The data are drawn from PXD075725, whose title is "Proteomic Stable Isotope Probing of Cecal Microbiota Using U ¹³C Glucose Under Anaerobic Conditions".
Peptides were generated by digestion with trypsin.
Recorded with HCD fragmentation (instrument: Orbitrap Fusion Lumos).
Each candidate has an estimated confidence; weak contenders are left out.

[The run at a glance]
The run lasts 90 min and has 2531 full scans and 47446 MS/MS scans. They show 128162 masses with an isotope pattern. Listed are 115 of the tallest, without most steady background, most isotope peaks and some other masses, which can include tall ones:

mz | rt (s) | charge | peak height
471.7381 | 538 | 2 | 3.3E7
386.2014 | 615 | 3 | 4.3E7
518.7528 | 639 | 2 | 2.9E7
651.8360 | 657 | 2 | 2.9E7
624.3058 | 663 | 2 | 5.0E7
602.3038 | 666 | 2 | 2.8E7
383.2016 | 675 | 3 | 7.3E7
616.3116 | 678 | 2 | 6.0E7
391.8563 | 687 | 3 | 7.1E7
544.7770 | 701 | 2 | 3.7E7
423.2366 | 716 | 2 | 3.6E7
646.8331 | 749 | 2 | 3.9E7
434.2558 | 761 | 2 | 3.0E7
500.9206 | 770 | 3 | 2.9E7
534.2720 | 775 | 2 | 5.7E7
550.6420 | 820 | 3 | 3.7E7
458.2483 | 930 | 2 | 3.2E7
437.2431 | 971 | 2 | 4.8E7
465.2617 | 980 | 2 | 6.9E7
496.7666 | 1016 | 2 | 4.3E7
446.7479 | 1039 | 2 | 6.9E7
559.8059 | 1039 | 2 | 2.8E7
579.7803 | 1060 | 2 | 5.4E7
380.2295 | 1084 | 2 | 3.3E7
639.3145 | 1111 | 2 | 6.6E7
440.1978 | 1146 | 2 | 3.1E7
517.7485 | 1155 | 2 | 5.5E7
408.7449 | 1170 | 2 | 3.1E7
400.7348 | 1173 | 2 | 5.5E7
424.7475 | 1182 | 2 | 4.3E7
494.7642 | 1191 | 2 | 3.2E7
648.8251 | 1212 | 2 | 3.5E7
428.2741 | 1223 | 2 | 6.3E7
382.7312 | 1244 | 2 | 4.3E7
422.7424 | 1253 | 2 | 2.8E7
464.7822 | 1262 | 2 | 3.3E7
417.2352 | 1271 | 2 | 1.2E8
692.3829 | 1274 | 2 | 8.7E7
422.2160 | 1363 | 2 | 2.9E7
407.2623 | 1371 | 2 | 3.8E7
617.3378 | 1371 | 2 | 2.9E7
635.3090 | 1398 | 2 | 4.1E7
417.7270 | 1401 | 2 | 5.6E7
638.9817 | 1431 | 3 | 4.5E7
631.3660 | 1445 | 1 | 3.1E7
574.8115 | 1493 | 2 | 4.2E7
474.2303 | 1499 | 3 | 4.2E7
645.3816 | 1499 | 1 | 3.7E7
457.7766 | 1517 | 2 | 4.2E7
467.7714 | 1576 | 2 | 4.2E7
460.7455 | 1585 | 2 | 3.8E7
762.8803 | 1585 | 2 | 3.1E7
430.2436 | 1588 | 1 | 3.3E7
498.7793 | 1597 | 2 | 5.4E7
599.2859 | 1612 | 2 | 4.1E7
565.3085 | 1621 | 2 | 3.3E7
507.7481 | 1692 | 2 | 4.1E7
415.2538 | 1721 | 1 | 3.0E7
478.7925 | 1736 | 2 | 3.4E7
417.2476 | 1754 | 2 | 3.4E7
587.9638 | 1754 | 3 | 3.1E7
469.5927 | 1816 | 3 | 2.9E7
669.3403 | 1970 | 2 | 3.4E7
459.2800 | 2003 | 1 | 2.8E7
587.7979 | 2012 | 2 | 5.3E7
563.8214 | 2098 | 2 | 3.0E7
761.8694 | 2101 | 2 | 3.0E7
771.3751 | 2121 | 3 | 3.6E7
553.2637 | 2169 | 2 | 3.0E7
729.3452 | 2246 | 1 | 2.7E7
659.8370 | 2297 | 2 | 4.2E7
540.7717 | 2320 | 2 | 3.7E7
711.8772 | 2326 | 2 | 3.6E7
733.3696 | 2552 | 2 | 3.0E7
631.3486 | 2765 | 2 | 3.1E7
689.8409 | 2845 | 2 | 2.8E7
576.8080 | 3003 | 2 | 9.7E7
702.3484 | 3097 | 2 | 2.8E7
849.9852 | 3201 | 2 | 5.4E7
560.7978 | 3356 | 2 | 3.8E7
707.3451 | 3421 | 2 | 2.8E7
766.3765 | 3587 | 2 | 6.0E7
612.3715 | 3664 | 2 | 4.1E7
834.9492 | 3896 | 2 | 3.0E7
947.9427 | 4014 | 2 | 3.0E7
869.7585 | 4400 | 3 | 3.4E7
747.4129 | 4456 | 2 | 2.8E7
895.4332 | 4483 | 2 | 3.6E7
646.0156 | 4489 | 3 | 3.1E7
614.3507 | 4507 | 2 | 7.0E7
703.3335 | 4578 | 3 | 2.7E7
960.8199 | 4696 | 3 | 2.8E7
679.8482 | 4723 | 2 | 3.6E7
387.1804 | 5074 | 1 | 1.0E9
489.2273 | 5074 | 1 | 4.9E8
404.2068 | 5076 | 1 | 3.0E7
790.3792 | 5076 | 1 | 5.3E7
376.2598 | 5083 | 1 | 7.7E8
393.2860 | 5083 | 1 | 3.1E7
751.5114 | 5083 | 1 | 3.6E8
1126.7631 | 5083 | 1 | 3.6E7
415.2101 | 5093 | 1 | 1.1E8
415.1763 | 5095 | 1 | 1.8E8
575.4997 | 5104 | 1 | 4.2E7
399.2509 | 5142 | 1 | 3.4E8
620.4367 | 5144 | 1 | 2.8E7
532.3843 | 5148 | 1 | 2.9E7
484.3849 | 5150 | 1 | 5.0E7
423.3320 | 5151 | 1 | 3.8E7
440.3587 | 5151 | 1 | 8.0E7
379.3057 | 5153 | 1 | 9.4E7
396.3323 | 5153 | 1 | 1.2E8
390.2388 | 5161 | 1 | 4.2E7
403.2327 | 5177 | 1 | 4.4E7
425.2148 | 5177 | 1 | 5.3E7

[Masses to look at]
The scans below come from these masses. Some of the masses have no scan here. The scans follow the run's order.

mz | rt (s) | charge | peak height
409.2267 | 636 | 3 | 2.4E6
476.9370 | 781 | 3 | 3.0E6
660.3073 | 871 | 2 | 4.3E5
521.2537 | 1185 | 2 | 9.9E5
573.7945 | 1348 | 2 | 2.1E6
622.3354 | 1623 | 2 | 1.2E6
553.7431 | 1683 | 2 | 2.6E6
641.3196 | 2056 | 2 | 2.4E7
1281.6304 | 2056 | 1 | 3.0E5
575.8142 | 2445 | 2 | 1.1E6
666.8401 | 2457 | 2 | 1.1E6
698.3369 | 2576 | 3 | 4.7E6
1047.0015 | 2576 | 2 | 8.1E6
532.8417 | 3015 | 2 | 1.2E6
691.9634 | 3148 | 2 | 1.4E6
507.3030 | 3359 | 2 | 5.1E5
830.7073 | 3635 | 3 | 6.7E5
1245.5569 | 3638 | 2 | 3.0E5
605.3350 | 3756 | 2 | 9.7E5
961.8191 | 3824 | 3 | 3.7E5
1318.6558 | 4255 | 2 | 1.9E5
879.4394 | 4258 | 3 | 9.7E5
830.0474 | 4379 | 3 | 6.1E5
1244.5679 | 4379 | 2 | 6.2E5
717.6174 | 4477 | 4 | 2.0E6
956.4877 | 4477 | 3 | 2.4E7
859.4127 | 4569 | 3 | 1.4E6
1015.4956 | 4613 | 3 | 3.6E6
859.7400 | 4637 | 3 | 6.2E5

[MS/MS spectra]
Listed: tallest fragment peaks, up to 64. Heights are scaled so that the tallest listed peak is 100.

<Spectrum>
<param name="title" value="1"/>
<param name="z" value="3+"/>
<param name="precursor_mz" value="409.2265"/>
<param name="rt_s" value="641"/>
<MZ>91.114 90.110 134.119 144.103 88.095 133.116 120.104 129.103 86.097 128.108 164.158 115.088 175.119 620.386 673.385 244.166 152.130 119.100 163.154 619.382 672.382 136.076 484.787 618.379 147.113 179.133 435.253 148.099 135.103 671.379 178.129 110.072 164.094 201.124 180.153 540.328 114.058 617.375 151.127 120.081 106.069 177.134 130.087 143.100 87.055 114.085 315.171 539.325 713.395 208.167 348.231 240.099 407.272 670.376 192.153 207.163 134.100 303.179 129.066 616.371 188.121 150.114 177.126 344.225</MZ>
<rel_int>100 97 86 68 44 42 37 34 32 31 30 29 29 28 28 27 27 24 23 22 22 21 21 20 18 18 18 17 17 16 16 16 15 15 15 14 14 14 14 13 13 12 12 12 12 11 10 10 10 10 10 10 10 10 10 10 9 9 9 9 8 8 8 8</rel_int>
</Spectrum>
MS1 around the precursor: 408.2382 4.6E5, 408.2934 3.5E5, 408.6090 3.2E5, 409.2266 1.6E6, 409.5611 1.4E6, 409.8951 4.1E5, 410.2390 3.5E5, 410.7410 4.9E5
Possible peptides:
- EQVRPEALQR (0.90)
Assigned peaks: immonium L/I 86.097; y1 175.119; b2-H2O 240.099; y2 303.179; y7 2+ 435.253; y8 2+ 484.787; y6 713.395

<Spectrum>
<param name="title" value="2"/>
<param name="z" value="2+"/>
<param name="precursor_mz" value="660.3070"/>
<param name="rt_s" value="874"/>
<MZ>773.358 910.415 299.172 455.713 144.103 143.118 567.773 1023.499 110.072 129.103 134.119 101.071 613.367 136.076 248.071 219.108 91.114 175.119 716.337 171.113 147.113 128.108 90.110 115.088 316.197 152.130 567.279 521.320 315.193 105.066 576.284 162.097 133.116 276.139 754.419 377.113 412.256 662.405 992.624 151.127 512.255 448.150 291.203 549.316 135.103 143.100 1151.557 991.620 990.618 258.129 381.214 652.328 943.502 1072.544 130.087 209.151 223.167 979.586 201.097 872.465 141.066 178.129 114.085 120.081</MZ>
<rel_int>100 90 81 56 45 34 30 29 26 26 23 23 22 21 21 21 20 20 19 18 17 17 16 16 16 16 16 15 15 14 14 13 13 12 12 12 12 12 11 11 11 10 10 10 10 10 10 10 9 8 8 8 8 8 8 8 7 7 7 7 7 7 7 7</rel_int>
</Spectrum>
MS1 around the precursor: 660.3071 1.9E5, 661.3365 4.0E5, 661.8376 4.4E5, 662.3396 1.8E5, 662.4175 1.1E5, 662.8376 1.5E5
Possible peptides:
- SC[Carbamidomethyl]EAVC[Carbamidomethyl]PQQLK (0.90)
Assigned peaks: immonium Q 101.071; y1-H2O 129.103; y1-NH3 130.087; y1 147.113; b2 248.071; b3 377.113; b4 448.150; y5 613.367; y7 872.465; y8 943.502; y9 1072.544

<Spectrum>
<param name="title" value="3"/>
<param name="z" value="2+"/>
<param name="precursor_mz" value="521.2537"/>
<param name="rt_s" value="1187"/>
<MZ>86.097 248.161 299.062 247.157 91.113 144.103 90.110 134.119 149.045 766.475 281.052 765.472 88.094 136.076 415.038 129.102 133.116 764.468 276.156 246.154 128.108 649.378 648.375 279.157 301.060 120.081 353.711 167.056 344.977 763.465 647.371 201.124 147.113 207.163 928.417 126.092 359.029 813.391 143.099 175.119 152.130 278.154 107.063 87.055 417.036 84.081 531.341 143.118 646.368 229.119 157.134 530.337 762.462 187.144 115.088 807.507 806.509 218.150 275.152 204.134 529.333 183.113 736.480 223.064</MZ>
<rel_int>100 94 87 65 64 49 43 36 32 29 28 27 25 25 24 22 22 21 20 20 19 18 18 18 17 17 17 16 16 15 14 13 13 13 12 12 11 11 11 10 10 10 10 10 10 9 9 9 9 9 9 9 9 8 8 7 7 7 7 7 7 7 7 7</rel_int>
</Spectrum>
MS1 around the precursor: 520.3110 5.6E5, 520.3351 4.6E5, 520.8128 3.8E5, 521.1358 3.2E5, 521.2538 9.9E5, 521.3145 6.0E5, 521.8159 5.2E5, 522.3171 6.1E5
Possible peptides:
- IDNYNFAGK (0.95)
Assigned peaks: immonium K-NH3 84.081; immonium L/I 86.097; immonium N 87.055; immonium F 120.081; y1-H2O 129.102; immonium Y 136.076; y1 147.113; a2 201.124; y2 204.134; b2 229.119; y7 813.391; y8 928.417

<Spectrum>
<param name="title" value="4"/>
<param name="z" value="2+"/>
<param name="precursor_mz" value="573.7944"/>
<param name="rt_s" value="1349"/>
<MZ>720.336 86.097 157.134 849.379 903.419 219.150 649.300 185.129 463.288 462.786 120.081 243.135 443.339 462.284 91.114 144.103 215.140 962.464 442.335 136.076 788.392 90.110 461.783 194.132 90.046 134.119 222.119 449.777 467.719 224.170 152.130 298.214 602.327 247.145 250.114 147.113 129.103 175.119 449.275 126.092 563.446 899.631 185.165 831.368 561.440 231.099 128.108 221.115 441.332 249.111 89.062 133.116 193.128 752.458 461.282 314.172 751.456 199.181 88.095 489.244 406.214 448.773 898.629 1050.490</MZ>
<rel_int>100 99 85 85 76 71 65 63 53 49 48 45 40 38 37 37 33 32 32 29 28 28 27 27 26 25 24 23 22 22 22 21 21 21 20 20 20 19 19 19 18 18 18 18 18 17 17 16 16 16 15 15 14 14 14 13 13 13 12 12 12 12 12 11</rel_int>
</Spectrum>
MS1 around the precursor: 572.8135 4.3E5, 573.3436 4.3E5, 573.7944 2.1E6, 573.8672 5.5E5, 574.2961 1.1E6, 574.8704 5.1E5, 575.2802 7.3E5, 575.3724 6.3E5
Possible peptides:
- ALIEAGADC[Carbamidomethyl]VK (0.99)
Assigned peaks: immonium L/I 86.097; y1-H2O 129.103; y1 147.113; a2 157.134; b2 185.129; b3 298.214; internal IEA 314.172; y3 406.214; y6 649.300; y7 720.336; y8-H2O 831.368; y8 849.379; y9 962.464

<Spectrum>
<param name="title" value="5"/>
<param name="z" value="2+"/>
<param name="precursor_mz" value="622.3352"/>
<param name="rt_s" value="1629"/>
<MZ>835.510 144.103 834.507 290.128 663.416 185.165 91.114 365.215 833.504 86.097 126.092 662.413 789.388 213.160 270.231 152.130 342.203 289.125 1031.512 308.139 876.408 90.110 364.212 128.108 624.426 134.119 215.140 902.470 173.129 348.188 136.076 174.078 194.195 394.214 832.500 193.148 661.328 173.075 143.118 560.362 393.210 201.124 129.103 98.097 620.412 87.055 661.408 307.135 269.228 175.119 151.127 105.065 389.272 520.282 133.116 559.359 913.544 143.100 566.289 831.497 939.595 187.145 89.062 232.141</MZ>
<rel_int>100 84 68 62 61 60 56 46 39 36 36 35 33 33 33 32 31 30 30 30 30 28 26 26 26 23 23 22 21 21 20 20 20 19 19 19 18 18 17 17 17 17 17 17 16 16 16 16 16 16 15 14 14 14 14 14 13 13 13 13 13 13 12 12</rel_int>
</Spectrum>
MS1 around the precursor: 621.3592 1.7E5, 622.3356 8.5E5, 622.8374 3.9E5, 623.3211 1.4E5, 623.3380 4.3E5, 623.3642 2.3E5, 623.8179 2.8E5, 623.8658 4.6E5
Possible peptides:
- LVEIQDNSIGR (0.99)
Assigned peaks: immonium L/I 86.097; immonium N 87.055; y1 175.119; a2 185.165; b2 213.160; y2 232.141; b3 342.203; y6 661.328; y7 789.388; y8 902.470; y9 1031.512

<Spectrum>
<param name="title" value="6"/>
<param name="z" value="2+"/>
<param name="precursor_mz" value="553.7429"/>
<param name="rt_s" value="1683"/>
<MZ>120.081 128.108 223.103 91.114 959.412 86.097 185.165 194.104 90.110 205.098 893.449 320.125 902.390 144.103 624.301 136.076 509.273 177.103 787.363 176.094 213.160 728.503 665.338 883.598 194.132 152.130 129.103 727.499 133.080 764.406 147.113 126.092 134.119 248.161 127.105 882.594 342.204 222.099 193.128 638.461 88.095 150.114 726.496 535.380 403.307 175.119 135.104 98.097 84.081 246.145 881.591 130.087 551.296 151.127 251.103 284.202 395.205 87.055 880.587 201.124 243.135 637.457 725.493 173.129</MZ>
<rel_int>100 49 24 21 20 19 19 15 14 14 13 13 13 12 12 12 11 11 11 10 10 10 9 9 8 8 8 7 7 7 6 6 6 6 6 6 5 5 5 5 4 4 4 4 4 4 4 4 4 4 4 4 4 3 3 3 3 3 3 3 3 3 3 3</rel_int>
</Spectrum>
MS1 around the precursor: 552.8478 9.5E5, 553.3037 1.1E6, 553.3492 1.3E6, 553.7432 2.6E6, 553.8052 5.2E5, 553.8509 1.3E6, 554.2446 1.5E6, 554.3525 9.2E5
Possible peptides:
- FGDYDGGFTK (0.99)
Assigned peaks: immonium K-NH3 84.081; immonium F 120.081; y1-H2O 129.103; y1-NH3 130.087; immonium Y 136.076; y1 147.113; a2 177.103; b2 205.098; y2 248.161; b3 320.125; y5 509.273; y6 624.301; y7 787.363; y8 902.390; y9 959.412

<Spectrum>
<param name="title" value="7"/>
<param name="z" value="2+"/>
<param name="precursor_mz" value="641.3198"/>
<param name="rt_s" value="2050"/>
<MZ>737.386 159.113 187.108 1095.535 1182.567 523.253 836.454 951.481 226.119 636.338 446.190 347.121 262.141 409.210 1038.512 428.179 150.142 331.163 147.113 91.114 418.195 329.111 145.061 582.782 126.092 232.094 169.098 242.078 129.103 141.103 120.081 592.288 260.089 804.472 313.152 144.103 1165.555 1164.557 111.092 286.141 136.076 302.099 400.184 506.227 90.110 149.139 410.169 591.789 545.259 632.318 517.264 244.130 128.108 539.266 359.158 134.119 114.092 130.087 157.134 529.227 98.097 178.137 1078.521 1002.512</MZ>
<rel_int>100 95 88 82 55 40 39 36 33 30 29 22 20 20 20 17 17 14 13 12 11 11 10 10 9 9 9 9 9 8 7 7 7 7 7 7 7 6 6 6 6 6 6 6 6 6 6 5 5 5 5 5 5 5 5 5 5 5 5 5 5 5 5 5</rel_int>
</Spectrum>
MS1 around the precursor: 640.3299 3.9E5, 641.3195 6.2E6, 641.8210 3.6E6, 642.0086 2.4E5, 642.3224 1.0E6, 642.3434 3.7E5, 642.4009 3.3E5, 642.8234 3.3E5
Possible peptides:
- VSGSDVTLNFDK (0.99)
Assigned peaks: immonium F 120.081; y1-H2O 129.103; y1-NH3 130.087; internal SG 145.061; y1 147.113; a2 159.113; b2-H2O 169.098; b2 187.108; b3-H2O 226.119; internal SGS 232.094; internal GSD-H2O 242.078; b3 244.130; internal GSD 260.089; y2 262.141; b4-H2O 313.152; b4 331.163; internal SGSD 347.121; internal GSDV 359.158; y3 409.210; a5 418.195; b5-H2O 428.179; b5 446.190; y4-NH3 506.227; a6 517.264; y4 523.253; y10-H2O 2+ 539.266; b6 545.259; y11-H2O 2+ 582.782; y11 2+ 591.789; y11 2+ M+1 592.288; parent-H2O 2+ 632.318; y5 636.338; y6 737.386; y7 836.454; y8 951.481; y9 1038.512; y10 1095.535; y11-H2O 1164.557; y11-H2O M+1 1165.555; y11 1182.567

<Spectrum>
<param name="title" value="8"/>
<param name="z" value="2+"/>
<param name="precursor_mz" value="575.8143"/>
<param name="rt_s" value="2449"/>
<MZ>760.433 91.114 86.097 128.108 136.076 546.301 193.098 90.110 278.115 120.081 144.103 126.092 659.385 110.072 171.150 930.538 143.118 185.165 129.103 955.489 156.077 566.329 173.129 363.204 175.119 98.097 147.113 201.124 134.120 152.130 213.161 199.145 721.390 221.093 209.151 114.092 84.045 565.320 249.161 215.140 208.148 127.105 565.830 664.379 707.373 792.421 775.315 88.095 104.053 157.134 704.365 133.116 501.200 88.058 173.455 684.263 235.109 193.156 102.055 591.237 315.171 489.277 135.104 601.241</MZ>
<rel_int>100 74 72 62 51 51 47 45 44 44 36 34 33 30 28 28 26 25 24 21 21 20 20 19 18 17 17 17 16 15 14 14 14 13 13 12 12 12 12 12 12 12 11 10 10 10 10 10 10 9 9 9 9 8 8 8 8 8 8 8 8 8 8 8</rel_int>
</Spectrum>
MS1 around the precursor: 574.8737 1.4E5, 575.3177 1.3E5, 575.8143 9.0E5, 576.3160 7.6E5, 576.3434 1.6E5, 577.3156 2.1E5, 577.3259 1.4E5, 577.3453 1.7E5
Possible peptides:
- GYGLTLGNSLR (0.99)
Assigned peaks: immonium L/I 86.097; immonium Y 136.076; y1 175.119; a2 193.098; b2 221.093; b3 278.115; y4 489.277; y5 546.301; y6 659.385; y7 760.433; y9 930.538

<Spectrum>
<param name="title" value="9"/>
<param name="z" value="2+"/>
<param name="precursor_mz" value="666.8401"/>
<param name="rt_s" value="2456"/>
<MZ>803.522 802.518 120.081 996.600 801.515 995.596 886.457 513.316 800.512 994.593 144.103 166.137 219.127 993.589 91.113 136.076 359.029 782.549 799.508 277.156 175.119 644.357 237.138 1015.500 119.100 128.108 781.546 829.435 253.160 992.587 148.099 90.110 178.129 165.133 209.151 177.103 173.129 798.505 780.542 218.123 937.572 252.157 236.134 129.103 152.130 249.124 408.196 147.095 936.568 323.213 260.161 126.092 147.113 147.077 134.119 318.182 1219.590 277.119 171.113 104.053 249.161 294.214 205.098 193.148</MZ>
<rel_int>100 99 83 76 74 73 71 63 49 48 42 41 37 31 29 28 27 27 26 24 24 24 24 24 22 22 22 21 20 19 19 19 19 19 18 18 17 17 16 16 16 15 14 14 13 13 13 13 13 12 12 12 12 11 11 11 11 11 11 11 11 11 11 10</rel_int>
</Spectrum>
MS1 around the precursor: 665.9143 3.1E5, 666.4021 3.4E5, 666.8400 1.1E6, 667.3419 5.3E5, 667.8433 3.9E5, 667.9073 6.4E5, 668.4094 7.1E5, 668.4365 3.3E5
Possible peptides:
- IGFEGGQMPIQR (0.50)
- IGFEGGQMPLQR (0.50)
The sequence fits with Ile and with Leu.
Assigned peaks for the first candidate: immonium M 104.053; immonium F 120.081; b2 171.113; y1 175.119; b3 318.182; y4 513.316; y5 644.357; y7 829.435; y8 886.457; y9 1015.500; y11 1219.590

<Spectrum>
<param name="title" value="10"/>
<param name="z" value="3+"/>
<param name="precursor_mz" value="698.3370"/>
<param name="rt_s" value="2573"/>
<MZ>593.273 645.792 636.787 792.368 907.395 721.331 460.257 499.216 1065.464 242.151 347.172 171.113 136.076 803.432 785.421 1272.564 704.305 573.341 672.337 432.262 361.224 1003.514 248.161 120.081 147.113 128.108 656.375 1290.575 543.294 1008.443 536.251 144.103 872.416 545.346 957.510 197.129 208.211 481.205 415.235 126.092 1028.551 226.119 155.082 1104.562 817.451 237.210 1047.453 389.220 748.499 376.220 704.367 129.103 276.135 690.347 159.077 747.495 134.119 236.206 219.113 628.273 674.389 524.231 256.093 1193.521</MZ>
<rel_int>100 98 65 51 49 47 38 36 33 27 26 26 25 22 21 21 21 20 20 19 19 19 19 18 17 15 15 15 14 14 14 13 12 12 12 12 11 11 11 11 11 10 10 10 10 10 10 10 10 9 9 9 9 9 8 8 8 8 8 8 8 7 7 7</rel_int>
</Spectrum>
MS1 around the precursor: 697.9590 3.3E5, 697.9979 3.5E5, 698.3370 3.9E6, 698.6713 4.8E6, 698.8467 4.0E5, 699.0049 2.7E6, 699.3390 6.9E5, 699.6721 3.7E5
Possible peptides:
- LGAFALTEPGAGTDAQGC[Carbamidomethyl]QTK (0.99)
Assigned peaks: immonium F 120.081; y1-H2O 129.103; y1 147.113; internal PG 155.082; internal GT 159.077; b2 171.113; internal AF 219.113; internal PGA 226.119; b3 242.151; y2 248.161; internal GAF 276.135; internal GAFA 347.172; a4 361.224; y3 376.220; b4 389.220; a5 432.262; b5 460.257; internal PGAGTD 499.216; y10-H2O 2+ 524.231; y4 536.251; a6 545.346; b6 573.341; y5 593.273; y13-H2O 2+ 636.787; y13 2+ 645.792; b7-H2O 656.375; b7 674.389; y6-NH3 704.305; y6 721.331; b8-H2O 785.421; y7 792.368; b8 803.432; y8 907.395; b10 957.510; y9 1008.443; b11 1028.551; y10-H2O 1047.453; y10 1065.464; y12 1193.521; y13-H2O 1272.564; y13 1290.575

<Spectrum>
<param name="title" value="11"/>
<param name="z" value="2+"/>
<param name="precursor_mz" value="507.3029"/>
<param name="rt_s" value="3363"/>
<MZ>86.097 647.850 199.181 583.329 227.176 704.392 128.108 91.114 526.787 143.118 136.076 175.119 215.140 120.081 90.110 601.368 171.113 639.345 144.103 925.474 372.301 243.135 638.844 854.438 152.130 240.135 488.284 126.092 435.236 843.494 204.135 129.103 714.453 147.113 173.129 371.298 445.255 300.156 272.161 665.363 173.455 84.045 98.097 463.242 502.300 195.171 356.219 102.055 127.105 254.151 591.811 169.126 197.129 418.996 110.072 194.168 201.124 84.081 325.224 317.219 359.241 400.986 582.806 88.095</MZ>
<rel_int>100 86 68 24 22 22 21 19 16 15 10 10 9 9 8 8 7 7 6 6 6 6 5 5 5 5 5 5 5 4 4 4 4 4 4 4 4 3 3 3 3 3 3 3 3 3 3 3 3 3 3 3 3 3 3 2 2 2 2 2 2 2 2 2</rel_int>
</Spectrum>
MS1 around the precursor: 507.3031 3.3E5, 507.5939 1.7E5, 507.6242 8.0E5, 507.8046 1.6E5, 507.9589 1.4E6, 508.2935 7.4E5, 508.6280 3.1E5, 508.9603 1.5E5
Possible peptides:
- LGEIIELAR (0.80)
Assigned peaks: immonium E-H2O 84.045; immonium L/I 86.097; immonium E 102.055; a2 143.118; b2 171.113; y1 175.119; a3 272.161; b3 300.156; internal EII 356.219; y3 359.241; y4 488.284; y5 601.368; y6 714.453; y7 843.494

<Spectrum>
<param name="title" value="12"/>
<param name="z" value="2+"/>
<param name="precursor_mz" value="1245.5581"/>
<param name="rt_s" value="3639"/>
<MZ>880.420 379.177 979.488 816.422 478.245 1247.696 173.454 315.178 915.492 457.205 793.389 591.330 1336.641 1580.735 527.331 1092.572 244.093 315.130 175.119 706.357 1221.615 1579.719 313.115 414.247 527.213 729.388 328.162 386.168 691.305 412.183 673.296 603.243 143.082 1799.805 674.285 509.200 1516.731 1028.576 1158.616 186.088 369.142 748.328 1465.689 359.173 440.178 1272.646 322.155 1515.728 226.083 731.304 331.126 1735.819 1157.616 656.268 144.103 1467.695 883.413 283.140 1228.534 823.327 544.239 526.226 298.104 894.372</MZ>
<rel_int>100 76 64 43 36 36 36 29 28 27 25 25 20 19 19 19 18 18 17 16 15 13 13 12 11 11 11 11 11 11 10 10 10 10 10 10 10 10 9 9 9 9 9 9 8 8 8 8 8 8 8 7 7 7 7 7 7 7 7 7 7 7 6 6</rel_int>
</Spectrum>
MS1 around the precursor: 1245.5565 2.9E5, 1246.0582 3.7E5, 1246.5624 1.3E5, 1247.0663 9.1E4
Possible peptides:
- AAANESFGYNEDEIVSSDIVGM[Oxidation]R (0.99)
Assigned peaks: b2 143.082; y1 175.119; internal AN 186.088; internal NE-H2O 226.083; internal NE 244.093; internal NES-H2O 313.115; internal ANE 315.130; y3-CH4SO 315.178; y2 322.155; b4 328.162; internal NES 331.126; y3 379.177; internal AANE 386.168; y4-CH4SO 414.247; b5-NH3 440.178; b5 457.205; y4 478.245; b6-H2O 526.226; b6-NH3 527.213; y5-CH4SO 527.331; b6 544.239; y5 591.330; b7-H2O 673.296; b7-NH3 674.285; b7 691.305; y6 706.357; y7-CH4SO 729.388; b8-NH3 731.304; b8 748.328; y7 793.389; y8-CH4SO 816.422; y8 880.420; b9-NH3 894.372; y9-CH4SO 915.492; y9 979.488; y10-CH4SO 1028.576; y10 1092.572; y11-CH4SO 1157.616; y11-CH4SO M+1 1158.616; y11 1221.615; y12-CH4SO 1272.646; y12 1336.641; y13 1465.689; y14-CH4SO 1515.728; y14-CH4SO M+1 1516.731; y14 1579.719; y14 M+1 1580.735; y16-CH4SO 1735.819; y16 1799.805

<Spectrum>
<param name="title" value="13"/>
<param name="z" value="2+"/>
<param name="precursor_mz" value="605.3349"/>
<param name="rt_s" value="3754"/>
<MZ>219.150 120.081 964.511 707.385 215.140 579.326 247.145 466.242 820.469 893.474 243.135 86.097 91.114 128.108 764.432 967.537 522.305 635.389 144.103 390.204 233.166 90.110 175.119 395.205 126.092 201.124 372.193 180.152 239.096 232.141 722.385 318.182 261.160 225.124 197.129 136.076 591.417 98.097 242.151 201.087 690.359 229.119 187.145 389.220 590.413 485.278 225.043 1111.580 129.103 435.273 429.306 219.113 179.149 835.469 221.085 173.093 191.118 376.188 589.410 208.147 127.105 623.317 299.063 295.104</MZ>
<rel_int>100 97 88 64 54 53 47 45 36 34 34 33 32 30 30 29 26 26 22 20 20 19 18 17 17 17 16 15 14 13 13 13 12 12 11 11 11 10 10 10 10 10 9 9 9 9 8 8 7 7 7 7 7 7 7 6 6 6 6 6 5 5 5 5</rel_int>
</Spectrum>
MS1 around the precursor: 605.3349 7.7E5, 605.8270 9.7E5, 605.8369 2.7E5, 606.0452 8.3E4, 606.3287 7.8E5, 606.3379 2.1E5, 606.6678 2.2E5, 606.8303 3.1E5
Possible peptides:
- ELFLQIAYGR (0.99)
Assigned peaks: immonium L/I 86.097; immonium F 120.081; immonium Y 136.076; y1 175.119; a2 215.140; b2-H2O 225.124; y2 232.141; internal LF-CO 233.166; internal LQ 242.151; b2 243.135; internal LF 261.160; b3-H2O 372.193; internal FLQ 389.220; b3 390.204; y3 395.205; y4 466.242; b4-H2O 485.278; y5 579.326; y6-NH3 690.359; y6 707.385; y7 820.469; y8 967.537

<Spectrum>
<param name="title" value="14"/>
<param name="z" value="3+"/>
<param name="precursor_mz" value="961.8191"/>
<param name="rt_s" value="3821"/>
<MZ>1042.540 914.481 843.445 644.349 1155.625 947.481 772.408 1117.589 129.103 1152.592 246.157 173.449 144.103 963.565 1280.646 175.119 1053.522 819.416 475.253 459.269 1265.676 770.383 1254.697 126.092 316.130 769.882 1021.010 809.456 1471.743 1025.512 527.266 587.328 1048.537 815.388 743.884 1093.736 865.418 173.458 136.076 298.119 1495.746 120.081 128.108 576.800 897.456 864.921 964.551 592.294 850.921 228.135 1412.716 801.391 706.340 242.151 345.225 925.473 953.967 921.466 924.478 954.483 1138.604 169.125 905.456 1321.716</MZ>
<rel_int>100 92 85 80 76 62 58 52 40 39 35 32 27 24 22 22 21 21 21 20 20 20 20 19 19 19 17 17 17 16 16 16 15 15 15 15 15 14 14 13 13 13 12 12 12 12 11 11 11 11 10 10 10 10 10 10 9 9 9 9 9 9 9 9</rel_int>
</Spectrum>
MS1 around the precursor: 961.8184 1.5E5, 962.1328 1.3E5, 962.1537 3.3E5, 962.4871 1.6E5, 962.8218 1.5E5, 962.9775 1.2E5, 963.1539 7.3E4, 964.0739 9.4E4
Possible peptides:
- AGVKPEQVDEVLM[Oxidation]GC[Carbamidomethyl]VIQAAQGQNVAR (0.99)
Assigned peaks: y1 175.119; b3 228.135; internal IQ 242.151; y2 246.157; y3 345.225; y4 459.269; b10 2+ 527.266; b11 2+ 576.800; y5 587.328; y6 644.349; y7 772.408; b8 809.456; b15 2+ 815.388; y8 843.445; b16 2+ 864.921; b16 2+ M+1 865.418; y9-NH3 897.456; y9 914.481; b17 2+ 921.466; b9 924.478; b19 2+ 1021.010; y10-NH3 1025.512; y10 1042.540; b10 1053.522; y11-NH3 1138.604; b11 1152.592; y11 1155.625; y12 1254.697; b12 1265.676; b13 1412.716; y14 1471.743

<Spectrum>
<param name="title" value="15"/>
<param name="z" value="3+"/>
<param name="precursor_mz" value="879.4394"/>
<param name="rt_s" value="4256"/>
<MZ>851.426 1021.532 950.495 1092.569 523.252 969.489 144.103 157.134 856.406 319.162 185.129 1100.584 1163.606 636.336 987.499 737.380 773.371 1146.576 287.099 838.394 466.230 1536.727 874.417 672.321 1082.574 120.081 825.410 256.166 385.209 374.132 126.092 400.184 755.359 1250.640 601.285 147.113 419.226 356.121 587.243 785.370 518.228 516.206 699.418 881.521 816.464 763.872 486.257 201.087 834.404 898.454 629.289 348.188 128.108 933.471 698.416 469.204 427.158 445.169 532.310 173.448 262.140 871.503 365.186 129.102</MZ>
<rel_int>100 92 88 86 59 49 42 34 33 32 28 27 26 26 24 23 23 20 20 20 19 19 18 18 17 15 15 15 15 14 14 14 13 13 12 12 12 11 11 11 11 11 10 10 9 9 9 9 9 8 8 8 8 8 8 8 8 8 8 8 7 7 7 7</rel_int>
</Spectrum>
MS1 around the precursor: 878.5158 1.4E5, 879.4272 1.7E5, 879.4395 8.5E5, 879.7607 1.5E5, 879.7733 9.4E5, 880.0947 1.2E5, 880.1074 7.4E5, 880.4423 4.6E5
Possible peptides:
- ALAETDATTIIGGGDSAAAVNTLGFGDK (0.99)
Assigned peaks: immonium F 120.081; y1-H2O 129.102; y1 147.113; a2 157.134; b2 185.129; internal AE 201.087; b3 256.166; y2 262.140; internal GGGD 287.099; y3 319.162; b4 385.209; y4 466.230; b5 486.257; y5 523.252; b6 601.285; y6 636.336; b7 672.321; y7 737.380; b8-H2O 755.359; b8 773.371; y18 2+ 825.410; y8-NH3 834.404; y8 851.426; b9-H2O 856.406; b9 874.417; y9-NH3 933.471; y9 950.495; b10-H2O 969.489; b10 987.499; y10 1021.532; b11-H2O 1082.574; y11 1092.569; b11 1100.584; y12-NH3 1146.576; y12 1163.606; y13 1250.640; y17 1536.727

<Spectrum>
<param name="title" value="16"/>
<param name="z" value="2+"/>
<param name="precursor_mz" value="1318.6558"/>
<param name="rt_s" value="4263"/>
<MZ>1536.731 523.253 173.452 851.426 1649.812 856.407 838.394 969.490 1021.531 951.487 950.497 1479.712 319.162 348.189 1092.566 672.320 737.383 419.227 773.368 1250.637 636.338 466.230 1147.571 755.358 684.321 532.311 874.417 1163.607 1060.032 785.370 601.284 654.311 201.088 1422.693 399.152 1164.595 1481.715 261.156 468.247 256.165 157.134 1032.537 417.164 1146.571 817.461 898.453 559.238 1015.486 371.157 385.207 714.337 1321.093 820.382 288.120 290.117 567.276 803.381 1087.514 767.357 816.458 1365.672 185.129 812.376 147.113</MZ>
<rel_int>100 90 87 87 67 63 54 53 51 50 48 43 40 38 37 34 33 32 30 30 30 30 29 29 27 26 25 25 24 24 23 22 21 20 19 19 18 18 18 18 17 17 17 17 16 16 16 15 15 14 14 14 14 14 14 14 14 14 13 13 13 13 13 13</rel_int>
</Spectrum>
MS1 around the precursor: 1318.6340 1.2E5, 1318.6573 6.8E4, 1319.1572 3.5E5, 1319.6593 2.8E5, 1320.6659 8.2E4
Same neutral mass as scan 15, in a different charge state and at about the same time. Recurring here: that scan's y7, y8, y9, y10, y11, y12, y13 and y17.
Possible peptides:
- ALAETDATTIIGGGDSAAAVNTLGFGDK (0.99)
Assigned peaks: y1 147.113; a2 157.134; b2 185.129; internal AE 201.088; b3 256.165; internal TDA 288.120; y3 319.162; b4 385.207; internal AETD 417.164; internal TLGF 419.227; y4 466.230; b5-H2O 468.247; y5 523.253; b6 601.284; y6 636.338; b7-H2O 654.311; b7 672.320; y7 737.383; b8-H2O 755.358; b8 773.368; y8 851.426; b9-H2O 856.407; b9 874.417; y9 950.497; b10-H2O 969.490; y10 1021.531; y11 1092.566; y12-NH3 1146.571; y12 1163.607; y13 1250.637; y14 1365.672; y15 1422.693; y16 1479.712; y17 1536.731; y18 1649.812

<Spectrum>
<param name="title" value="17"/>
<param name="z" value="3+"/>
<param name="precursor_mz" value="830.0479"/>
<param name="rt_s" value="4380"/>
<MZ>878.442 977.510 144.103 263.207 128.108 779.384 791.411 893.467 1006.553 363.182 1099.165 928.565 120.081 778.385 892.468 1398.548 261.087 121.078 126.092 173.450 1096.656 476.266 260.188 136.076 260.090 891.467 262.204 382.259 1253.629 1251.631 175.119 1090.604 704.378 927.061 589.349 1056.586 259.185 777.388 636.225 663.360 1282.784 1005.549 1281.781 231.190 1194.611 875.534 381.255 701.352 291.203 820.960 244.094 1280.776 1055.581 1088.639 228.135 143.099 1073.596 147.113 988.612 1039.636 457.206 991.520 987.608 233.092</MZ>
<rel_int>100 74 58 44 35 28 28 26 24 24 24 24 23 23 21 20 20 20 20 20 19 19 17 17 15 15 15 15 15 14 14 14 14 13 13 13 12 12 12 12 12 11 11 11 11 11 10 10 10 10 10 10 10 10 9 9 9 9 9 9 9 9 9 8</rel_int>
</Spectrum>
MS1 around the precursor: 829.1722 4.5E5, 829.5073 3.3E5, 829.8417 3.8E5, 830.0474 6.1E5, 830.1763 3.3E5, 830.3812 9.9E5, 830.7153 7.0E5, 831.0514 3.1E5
Possible peptides: none found

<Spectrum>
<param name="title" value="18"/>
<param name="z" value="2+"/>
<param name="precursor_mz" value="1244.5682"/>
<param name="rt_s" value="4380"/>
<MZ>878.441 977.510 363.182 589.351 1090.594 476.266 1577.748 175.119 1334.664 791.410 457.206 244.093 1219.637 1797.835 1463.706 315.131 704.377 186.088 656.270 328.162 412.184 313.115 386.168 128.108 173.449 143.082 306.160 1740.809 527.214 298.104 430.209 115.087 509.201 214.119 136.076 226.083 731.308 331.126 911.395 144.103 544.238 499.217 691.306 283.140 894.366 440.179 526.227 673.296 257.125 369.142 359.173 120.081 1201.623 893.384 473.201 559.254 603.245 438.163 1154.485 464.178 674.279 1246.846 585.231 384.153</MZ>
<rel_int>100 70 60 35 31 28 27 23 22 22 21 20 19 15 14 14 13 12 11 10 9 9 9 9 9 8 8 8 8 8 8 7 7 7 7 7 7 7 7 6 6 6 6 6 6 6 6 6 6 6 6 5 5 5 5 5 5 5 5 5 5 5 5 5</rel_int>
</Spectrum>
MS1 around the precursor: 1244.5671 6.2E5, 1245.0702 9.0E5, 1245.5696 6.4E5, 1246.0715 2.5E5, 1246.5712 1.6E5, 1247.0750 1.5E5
Possible peptides: no confident match

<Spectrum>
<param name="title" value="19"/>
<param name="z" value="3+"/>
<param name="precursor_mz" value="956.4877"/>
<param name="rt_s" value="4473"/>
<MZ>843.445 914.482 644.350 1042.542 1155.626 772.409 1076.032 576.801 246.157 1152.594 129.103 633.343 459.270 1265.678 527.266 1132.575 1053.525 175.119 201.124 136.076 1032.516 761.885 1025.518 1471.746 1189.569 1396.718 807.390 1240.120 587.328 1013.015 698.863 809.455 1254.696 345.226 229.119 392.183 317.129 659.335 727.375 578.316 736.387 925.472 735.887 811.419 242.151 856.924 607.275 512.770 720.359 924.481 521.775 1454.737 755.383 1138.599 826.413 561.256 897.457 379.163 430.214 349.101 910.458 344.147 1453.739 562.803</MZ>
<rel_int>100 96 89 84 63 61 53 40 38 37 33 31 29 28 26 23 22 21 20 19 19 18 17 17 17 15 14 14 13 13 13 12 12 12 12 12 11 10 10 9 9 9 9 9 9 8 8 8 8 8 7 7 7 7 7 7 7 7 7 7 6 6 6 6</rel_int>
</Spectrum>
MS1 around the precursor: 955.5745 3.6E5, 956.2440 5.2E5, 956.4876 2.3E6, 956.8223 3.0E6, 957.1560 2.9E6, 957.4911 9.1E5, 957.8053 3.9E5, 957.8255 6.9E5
Against scan 14, the neutral mass is about 15.99 Da lighter. Shared peaks include that scan's y6, y7, y8, y9, y10, y11, y12 and y14. Moved by the same mass, divided by the ion's charge: that scan's b13 to 1396.718, b15 2+ to 807.390, b16 2+ to 856.924, b19 2+ to 1013.015.
Possible peptides:
- AGVKPEQVDEVLMGC[Carbamidomethyl]VIQAAQGQNVAR (0.99)
Assigned peaks: y1 175.119; internal EV-CO 201.124; internal EV 229.119; internal IQ 242.151; y2 246.157; internal GC[Carbamidomethyl]V 317.129; internal VDE 344.147; y3 345.226; internal MGC[Carbamidomethyl] 349.101; internal GC[Carbamidomethyl]VI 430.214; y4 459.270; y10 2+ 521.775; b10 2+ 527.266; b11 2+ 576.801; y11 2+ 578.316; y5 587.328; b12 2+ 633.343; y6 644.350; b13 2+ 698.863; b14 2+ 727.375; y7-NH3 755.383; y7 772.409; b15 2+ 807.390; b8 809.455; y8-NH3 826.413; y8 843.445; b16 2+ 856.924; y9-NH3 897.457; y9 914.482; b9 924.481; b19 2+ 1013.015; y10-NH3 1025.518; y10 1042.542; b10 1053.525; y11-NH3 1138.599; b11 1152.594; y11 1155.626; y12 1254.696; b12 1265.678; b13 1396.718; b14 1453.739; b14 M+1 1454.737; y14 1471.746

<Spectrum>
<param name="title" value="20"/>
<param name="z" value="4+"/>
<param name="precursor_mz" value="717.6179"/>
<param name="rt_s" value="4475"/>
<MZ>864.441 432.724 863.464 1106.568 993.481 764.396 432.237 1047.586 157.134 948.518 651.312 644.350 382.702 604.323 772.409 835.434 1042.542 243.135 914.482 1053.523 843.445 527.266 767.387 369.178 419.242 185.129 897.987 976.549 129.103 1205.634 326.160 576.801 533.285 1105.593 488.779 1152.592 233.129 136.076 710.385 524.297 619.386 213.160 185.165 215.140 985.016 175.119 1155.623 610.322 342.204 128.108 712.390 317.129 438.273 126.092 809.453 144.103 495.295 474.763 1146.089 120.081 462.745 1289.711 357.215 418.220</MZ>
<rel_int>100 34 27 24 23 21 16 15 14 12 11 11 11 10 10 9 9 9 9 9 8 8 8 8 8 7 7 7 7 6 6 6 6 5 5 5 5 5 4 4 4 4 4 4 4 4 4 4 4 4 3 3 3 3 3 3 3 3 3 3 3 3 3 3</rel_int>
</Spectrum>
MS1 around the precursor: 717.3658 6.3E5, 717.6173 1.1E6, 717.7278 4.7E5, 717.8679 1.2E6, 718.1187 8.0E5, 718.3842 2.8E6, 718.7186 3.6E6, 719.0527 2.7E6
The same neutral mass as scan 19, in a different charge state and at about the same time. Shared peaks include that scan's b11 2+, y1, y6, y7, y8, y9, y10 and y11.
Possible peptides:
- AGVKPEQVDEVLMGC[Carbamidomethyl]VIQAAQGQNVAR (0.90)
Assigned peaks: y1 175.119; b9 2+ 462.745; b10 2+ 527.266; b11 2+ 576.801; y6 644.350; b7 710.385; y7 772.409; b8 809.453; y8 843.445; y9 914.482; y10 1042.542; b10 1053.523; b11 1152.592; y11 1155.623
Probably mixed in: LAPGVDPNALVIEPYANPFR (3+, m/z 718.38): b2 185.129; y3 419.242; b5 438.273; y4 533.285; y5 604.323; b8 764.396; y6 767.387; b9 835.434; y7 864.441; b10 948.518; y8 993.481; b11 1047.586; y9 1106.568; y10 1205.634; b13 1289.711

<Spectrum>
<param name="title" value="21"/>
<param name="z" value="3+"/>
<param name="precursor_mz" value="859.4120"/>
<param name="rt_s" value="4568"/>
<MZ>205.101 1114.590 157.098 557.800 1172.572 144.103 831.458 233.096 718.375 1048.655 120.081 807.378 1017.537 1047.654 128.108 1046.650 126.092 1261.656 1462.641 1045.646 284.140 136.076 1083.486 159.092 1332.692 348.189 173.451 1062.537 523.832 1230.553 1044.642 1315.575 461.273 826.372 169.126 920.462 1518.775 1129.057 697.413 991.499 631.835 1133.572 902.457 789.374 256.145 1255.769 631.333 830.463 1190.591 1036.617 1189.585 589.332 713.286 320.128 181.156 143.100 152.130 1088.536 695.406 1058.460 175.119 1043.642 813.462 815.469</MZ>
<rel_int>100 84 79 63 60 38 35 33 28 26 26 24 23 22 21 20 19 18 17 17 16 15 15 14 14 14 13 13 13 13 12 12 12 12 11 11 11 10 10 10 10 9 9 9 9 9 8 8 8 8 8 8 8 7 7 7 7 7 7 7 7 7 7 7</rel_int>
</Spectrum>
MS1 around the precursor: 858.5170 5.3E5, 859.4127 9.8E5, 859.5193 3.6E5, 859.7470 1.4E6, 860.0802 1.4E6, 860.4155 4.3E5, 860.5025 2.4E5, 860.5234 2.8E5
Possible peptides:
- TMSTDTNGHIWAFPWIEQLGSGK (0.99)
Assigned peaks: immonium F 120.081; immonium W 159.092; a2 205.101; b2 233.096; internal PW-CO 256.145; internal PW 284.140; b3 320.128; y4 348.189; y5 461.273; y10 2+ 557.800; y6 589.332; y11 2+ 631.333; y11 2+ M+1 631.835; y7 718.375; y8 831.458; y9 1017.537; b10 1058.460; y10 1114.590; y20 2+ 1129.057; y21 2+ 1172.572; y11 1261.656; b12 1315.575; y12 1332.692; b13 1462.641; y13 1518.775

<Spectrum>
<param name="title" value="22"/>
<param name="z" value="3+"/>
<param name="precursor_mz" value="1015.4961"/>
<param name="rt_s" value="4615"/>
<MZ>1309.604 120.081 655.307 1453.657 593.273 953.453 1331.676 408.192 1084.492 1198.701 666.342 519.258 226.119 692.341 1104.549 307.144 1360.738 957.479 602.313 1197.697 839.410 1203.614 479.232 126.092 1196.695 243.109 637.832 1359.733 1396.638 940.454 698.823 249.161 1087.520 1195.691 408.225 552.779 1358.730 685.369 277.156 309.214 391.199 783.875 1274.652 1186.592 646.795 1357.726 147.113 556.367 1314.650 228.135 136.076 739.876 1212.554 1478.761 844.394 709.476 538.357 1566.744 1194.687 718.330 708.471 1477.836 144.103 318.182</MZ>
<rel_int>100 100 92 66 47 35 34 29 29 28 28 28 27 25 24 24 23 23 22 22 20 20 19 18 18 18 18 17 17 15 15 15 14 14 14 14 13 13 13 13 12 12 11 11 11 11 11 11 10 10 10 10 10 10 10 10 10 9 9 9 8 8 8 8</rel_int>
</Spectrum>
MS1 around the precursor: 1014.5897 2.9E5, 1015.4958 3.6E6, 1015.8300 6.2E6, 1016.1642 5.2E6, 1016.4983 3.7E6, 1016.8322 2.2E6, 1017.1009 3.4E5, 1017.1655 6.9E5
Possible peptides:
- LYNQPNNLFVAGFIGSPQMNFVNATC[Carbamidomethyl]K (0.99)
Assigned peaks: immonium F 120.081; immonium Y 136.076; y1 147.113; internal QP 226.119; internal NL 228.135; internal NQ 243.109; a2 249.161; b2 277.156; y2 307.144; internal FVA 318.182; b3 391.199; y3 408.192; y4 479.232; b4 519.258; y5 593.273; y11-NH3 2+ 646.795; y11 2+ 655.307; internal PNNLFV 685.369; y6 692.341; y12 2+ 698.823; y13-H2O 2+ 718.330; y14 2+ 783.875; y7 839.410; b7 844.394; b8-NH3 940.454; y8 953.453; b8 957.479; y9 1084.492; b9-NH3 1087.520; b9 1104.549; b10-NH3 1186.592; b10 1203.614; y10 1212.554; b11 1274.652; y11 1309.604; b12-NH3 1314.650; b12 1331.676; y12 1396.638; y13 1453.657; y14 1566.744

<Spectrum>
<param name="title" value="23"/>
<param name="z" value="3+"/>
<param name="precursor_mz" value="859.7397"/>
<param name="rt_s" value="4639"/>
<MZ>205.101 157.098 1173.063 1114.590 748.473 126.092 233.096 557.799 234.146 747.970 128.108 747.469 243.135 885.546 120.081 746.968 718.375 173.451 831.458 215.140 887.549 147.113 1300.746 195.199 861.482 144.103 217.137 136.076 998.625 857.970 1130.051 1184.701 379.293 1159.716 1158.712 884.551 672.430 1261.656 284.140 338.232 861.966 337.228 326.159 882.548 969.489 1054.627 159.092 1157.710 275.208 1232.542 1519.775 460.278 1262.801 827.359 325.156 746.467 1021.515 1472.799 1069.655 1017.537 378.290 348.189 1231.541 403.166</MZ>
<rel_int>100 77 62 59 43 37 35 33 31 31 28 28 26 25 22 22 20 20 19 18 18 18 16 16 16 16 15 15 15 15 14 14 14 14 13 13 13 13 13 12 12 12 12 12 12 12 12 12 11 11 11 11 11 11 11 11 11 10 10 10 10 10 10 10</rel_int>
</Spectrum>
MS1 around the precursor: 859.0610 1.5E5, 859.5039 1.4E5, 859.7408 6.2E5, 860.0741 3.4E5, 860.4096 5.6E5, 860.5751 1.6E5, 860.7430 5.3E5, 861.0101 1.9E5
Compared with scan 21, the neutral mass is about 0.98 Da heavier. The peaks in common include scan 21's b2, y4, y7, y8, y9, y10, y10 2+ and y11. Shifted by that mass, divided by the ion's charge: that scan's y21 2+ to 1173.063.
Possible peptides:
- TMSTDTN[Deamidated]GHIWAFPWIEQLGSGK (0.70)
Assigned peaks: immonium F 120.081; y1 147.113; immonium W 159.092; a2 205.101; b2 233.096; y4 348.189; b4-H2O 403.166; y10 2+ 557.799; y7 718.375; y8 831.458; y9 1017.537; y18 2+ 1021.515; y10 1114.590; y21 2+ 1173.063; y11 1261.656

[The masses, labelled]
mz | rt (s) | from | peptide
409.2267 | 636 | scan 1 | EQVRPEALQR
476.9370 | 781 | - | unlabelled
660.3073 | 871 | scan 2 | SC[Carbamidomethyl]EAVC[Carbamidomethyl]PQQLK
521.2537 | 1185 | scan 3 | IDNYNFAGK
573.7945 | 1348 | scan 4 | ALIEAGADC[Carbamidomethyl]VK
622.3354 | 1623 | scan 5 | LVEIQDNSIGR
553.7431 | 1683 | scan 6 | FGDYDGGFTK
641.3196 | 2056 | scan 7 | VSGSDVTLNFDK
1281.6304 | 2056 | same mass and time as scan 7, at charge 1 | VSGSDVTLNFDK
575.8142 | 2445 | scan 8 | GYGLTLGNSLR
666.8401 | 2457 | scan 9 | IGFEGGQMPIQR (I or L uncertain)
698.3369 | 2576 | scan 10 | LGAFALTEPGAGTDAQGC[Carbamidomethyl]QTK
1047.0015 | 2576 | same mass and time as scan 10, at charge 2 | LGAFALTEPGAGTDAQGC[Carbamidomethyl]QTK
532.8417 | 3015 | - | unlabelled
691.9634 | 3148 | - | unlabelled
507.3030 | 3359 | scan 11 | LGEIIELAR (uncertain)
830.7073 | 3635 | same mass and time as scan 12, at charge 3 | AAANESFGYNEDEIVSSDIVGM[Oxidation]R
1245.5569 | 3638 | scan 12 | AAANESFGYNEDEIVSSDIVGM[Oxidation]R
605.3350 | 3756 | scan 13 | ELFLQIAYGR
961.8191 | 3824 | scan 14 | AGVKPEQVDEVLM[Oxidation]GC[Carbamidomethyl]VIQAAQGQNVAR
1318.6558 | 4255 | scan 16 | ALAETDATTIIGGGDSAAAVNTLGFGDK
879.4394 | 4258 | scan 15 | ALAETDATTIIGGGDSAAAVNTLGFGDK
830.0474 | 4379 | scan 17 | unlabelled
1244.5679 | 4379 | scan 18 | unlabelled
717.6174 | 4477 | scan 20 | AGVKPEQVDEVLMGC[Carbamidomethyl]VIQAAQGQNVAR
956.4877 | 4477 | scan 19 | AGVKPEQVDEVLMGC[Carbamidomethyl]VIQAAQGQNVAR
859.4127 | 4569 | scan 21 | TMSTDTNGHIWAFPWIEQLGSGK
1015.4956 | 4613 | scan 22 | LYNQPNNLFVAGFIGSPQMNFVNATC[Carbamidomethyl]K
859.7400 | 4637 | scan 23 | TMSTDTN[Deamidated]GHIWAFPWIEQLGSGK (uncertain)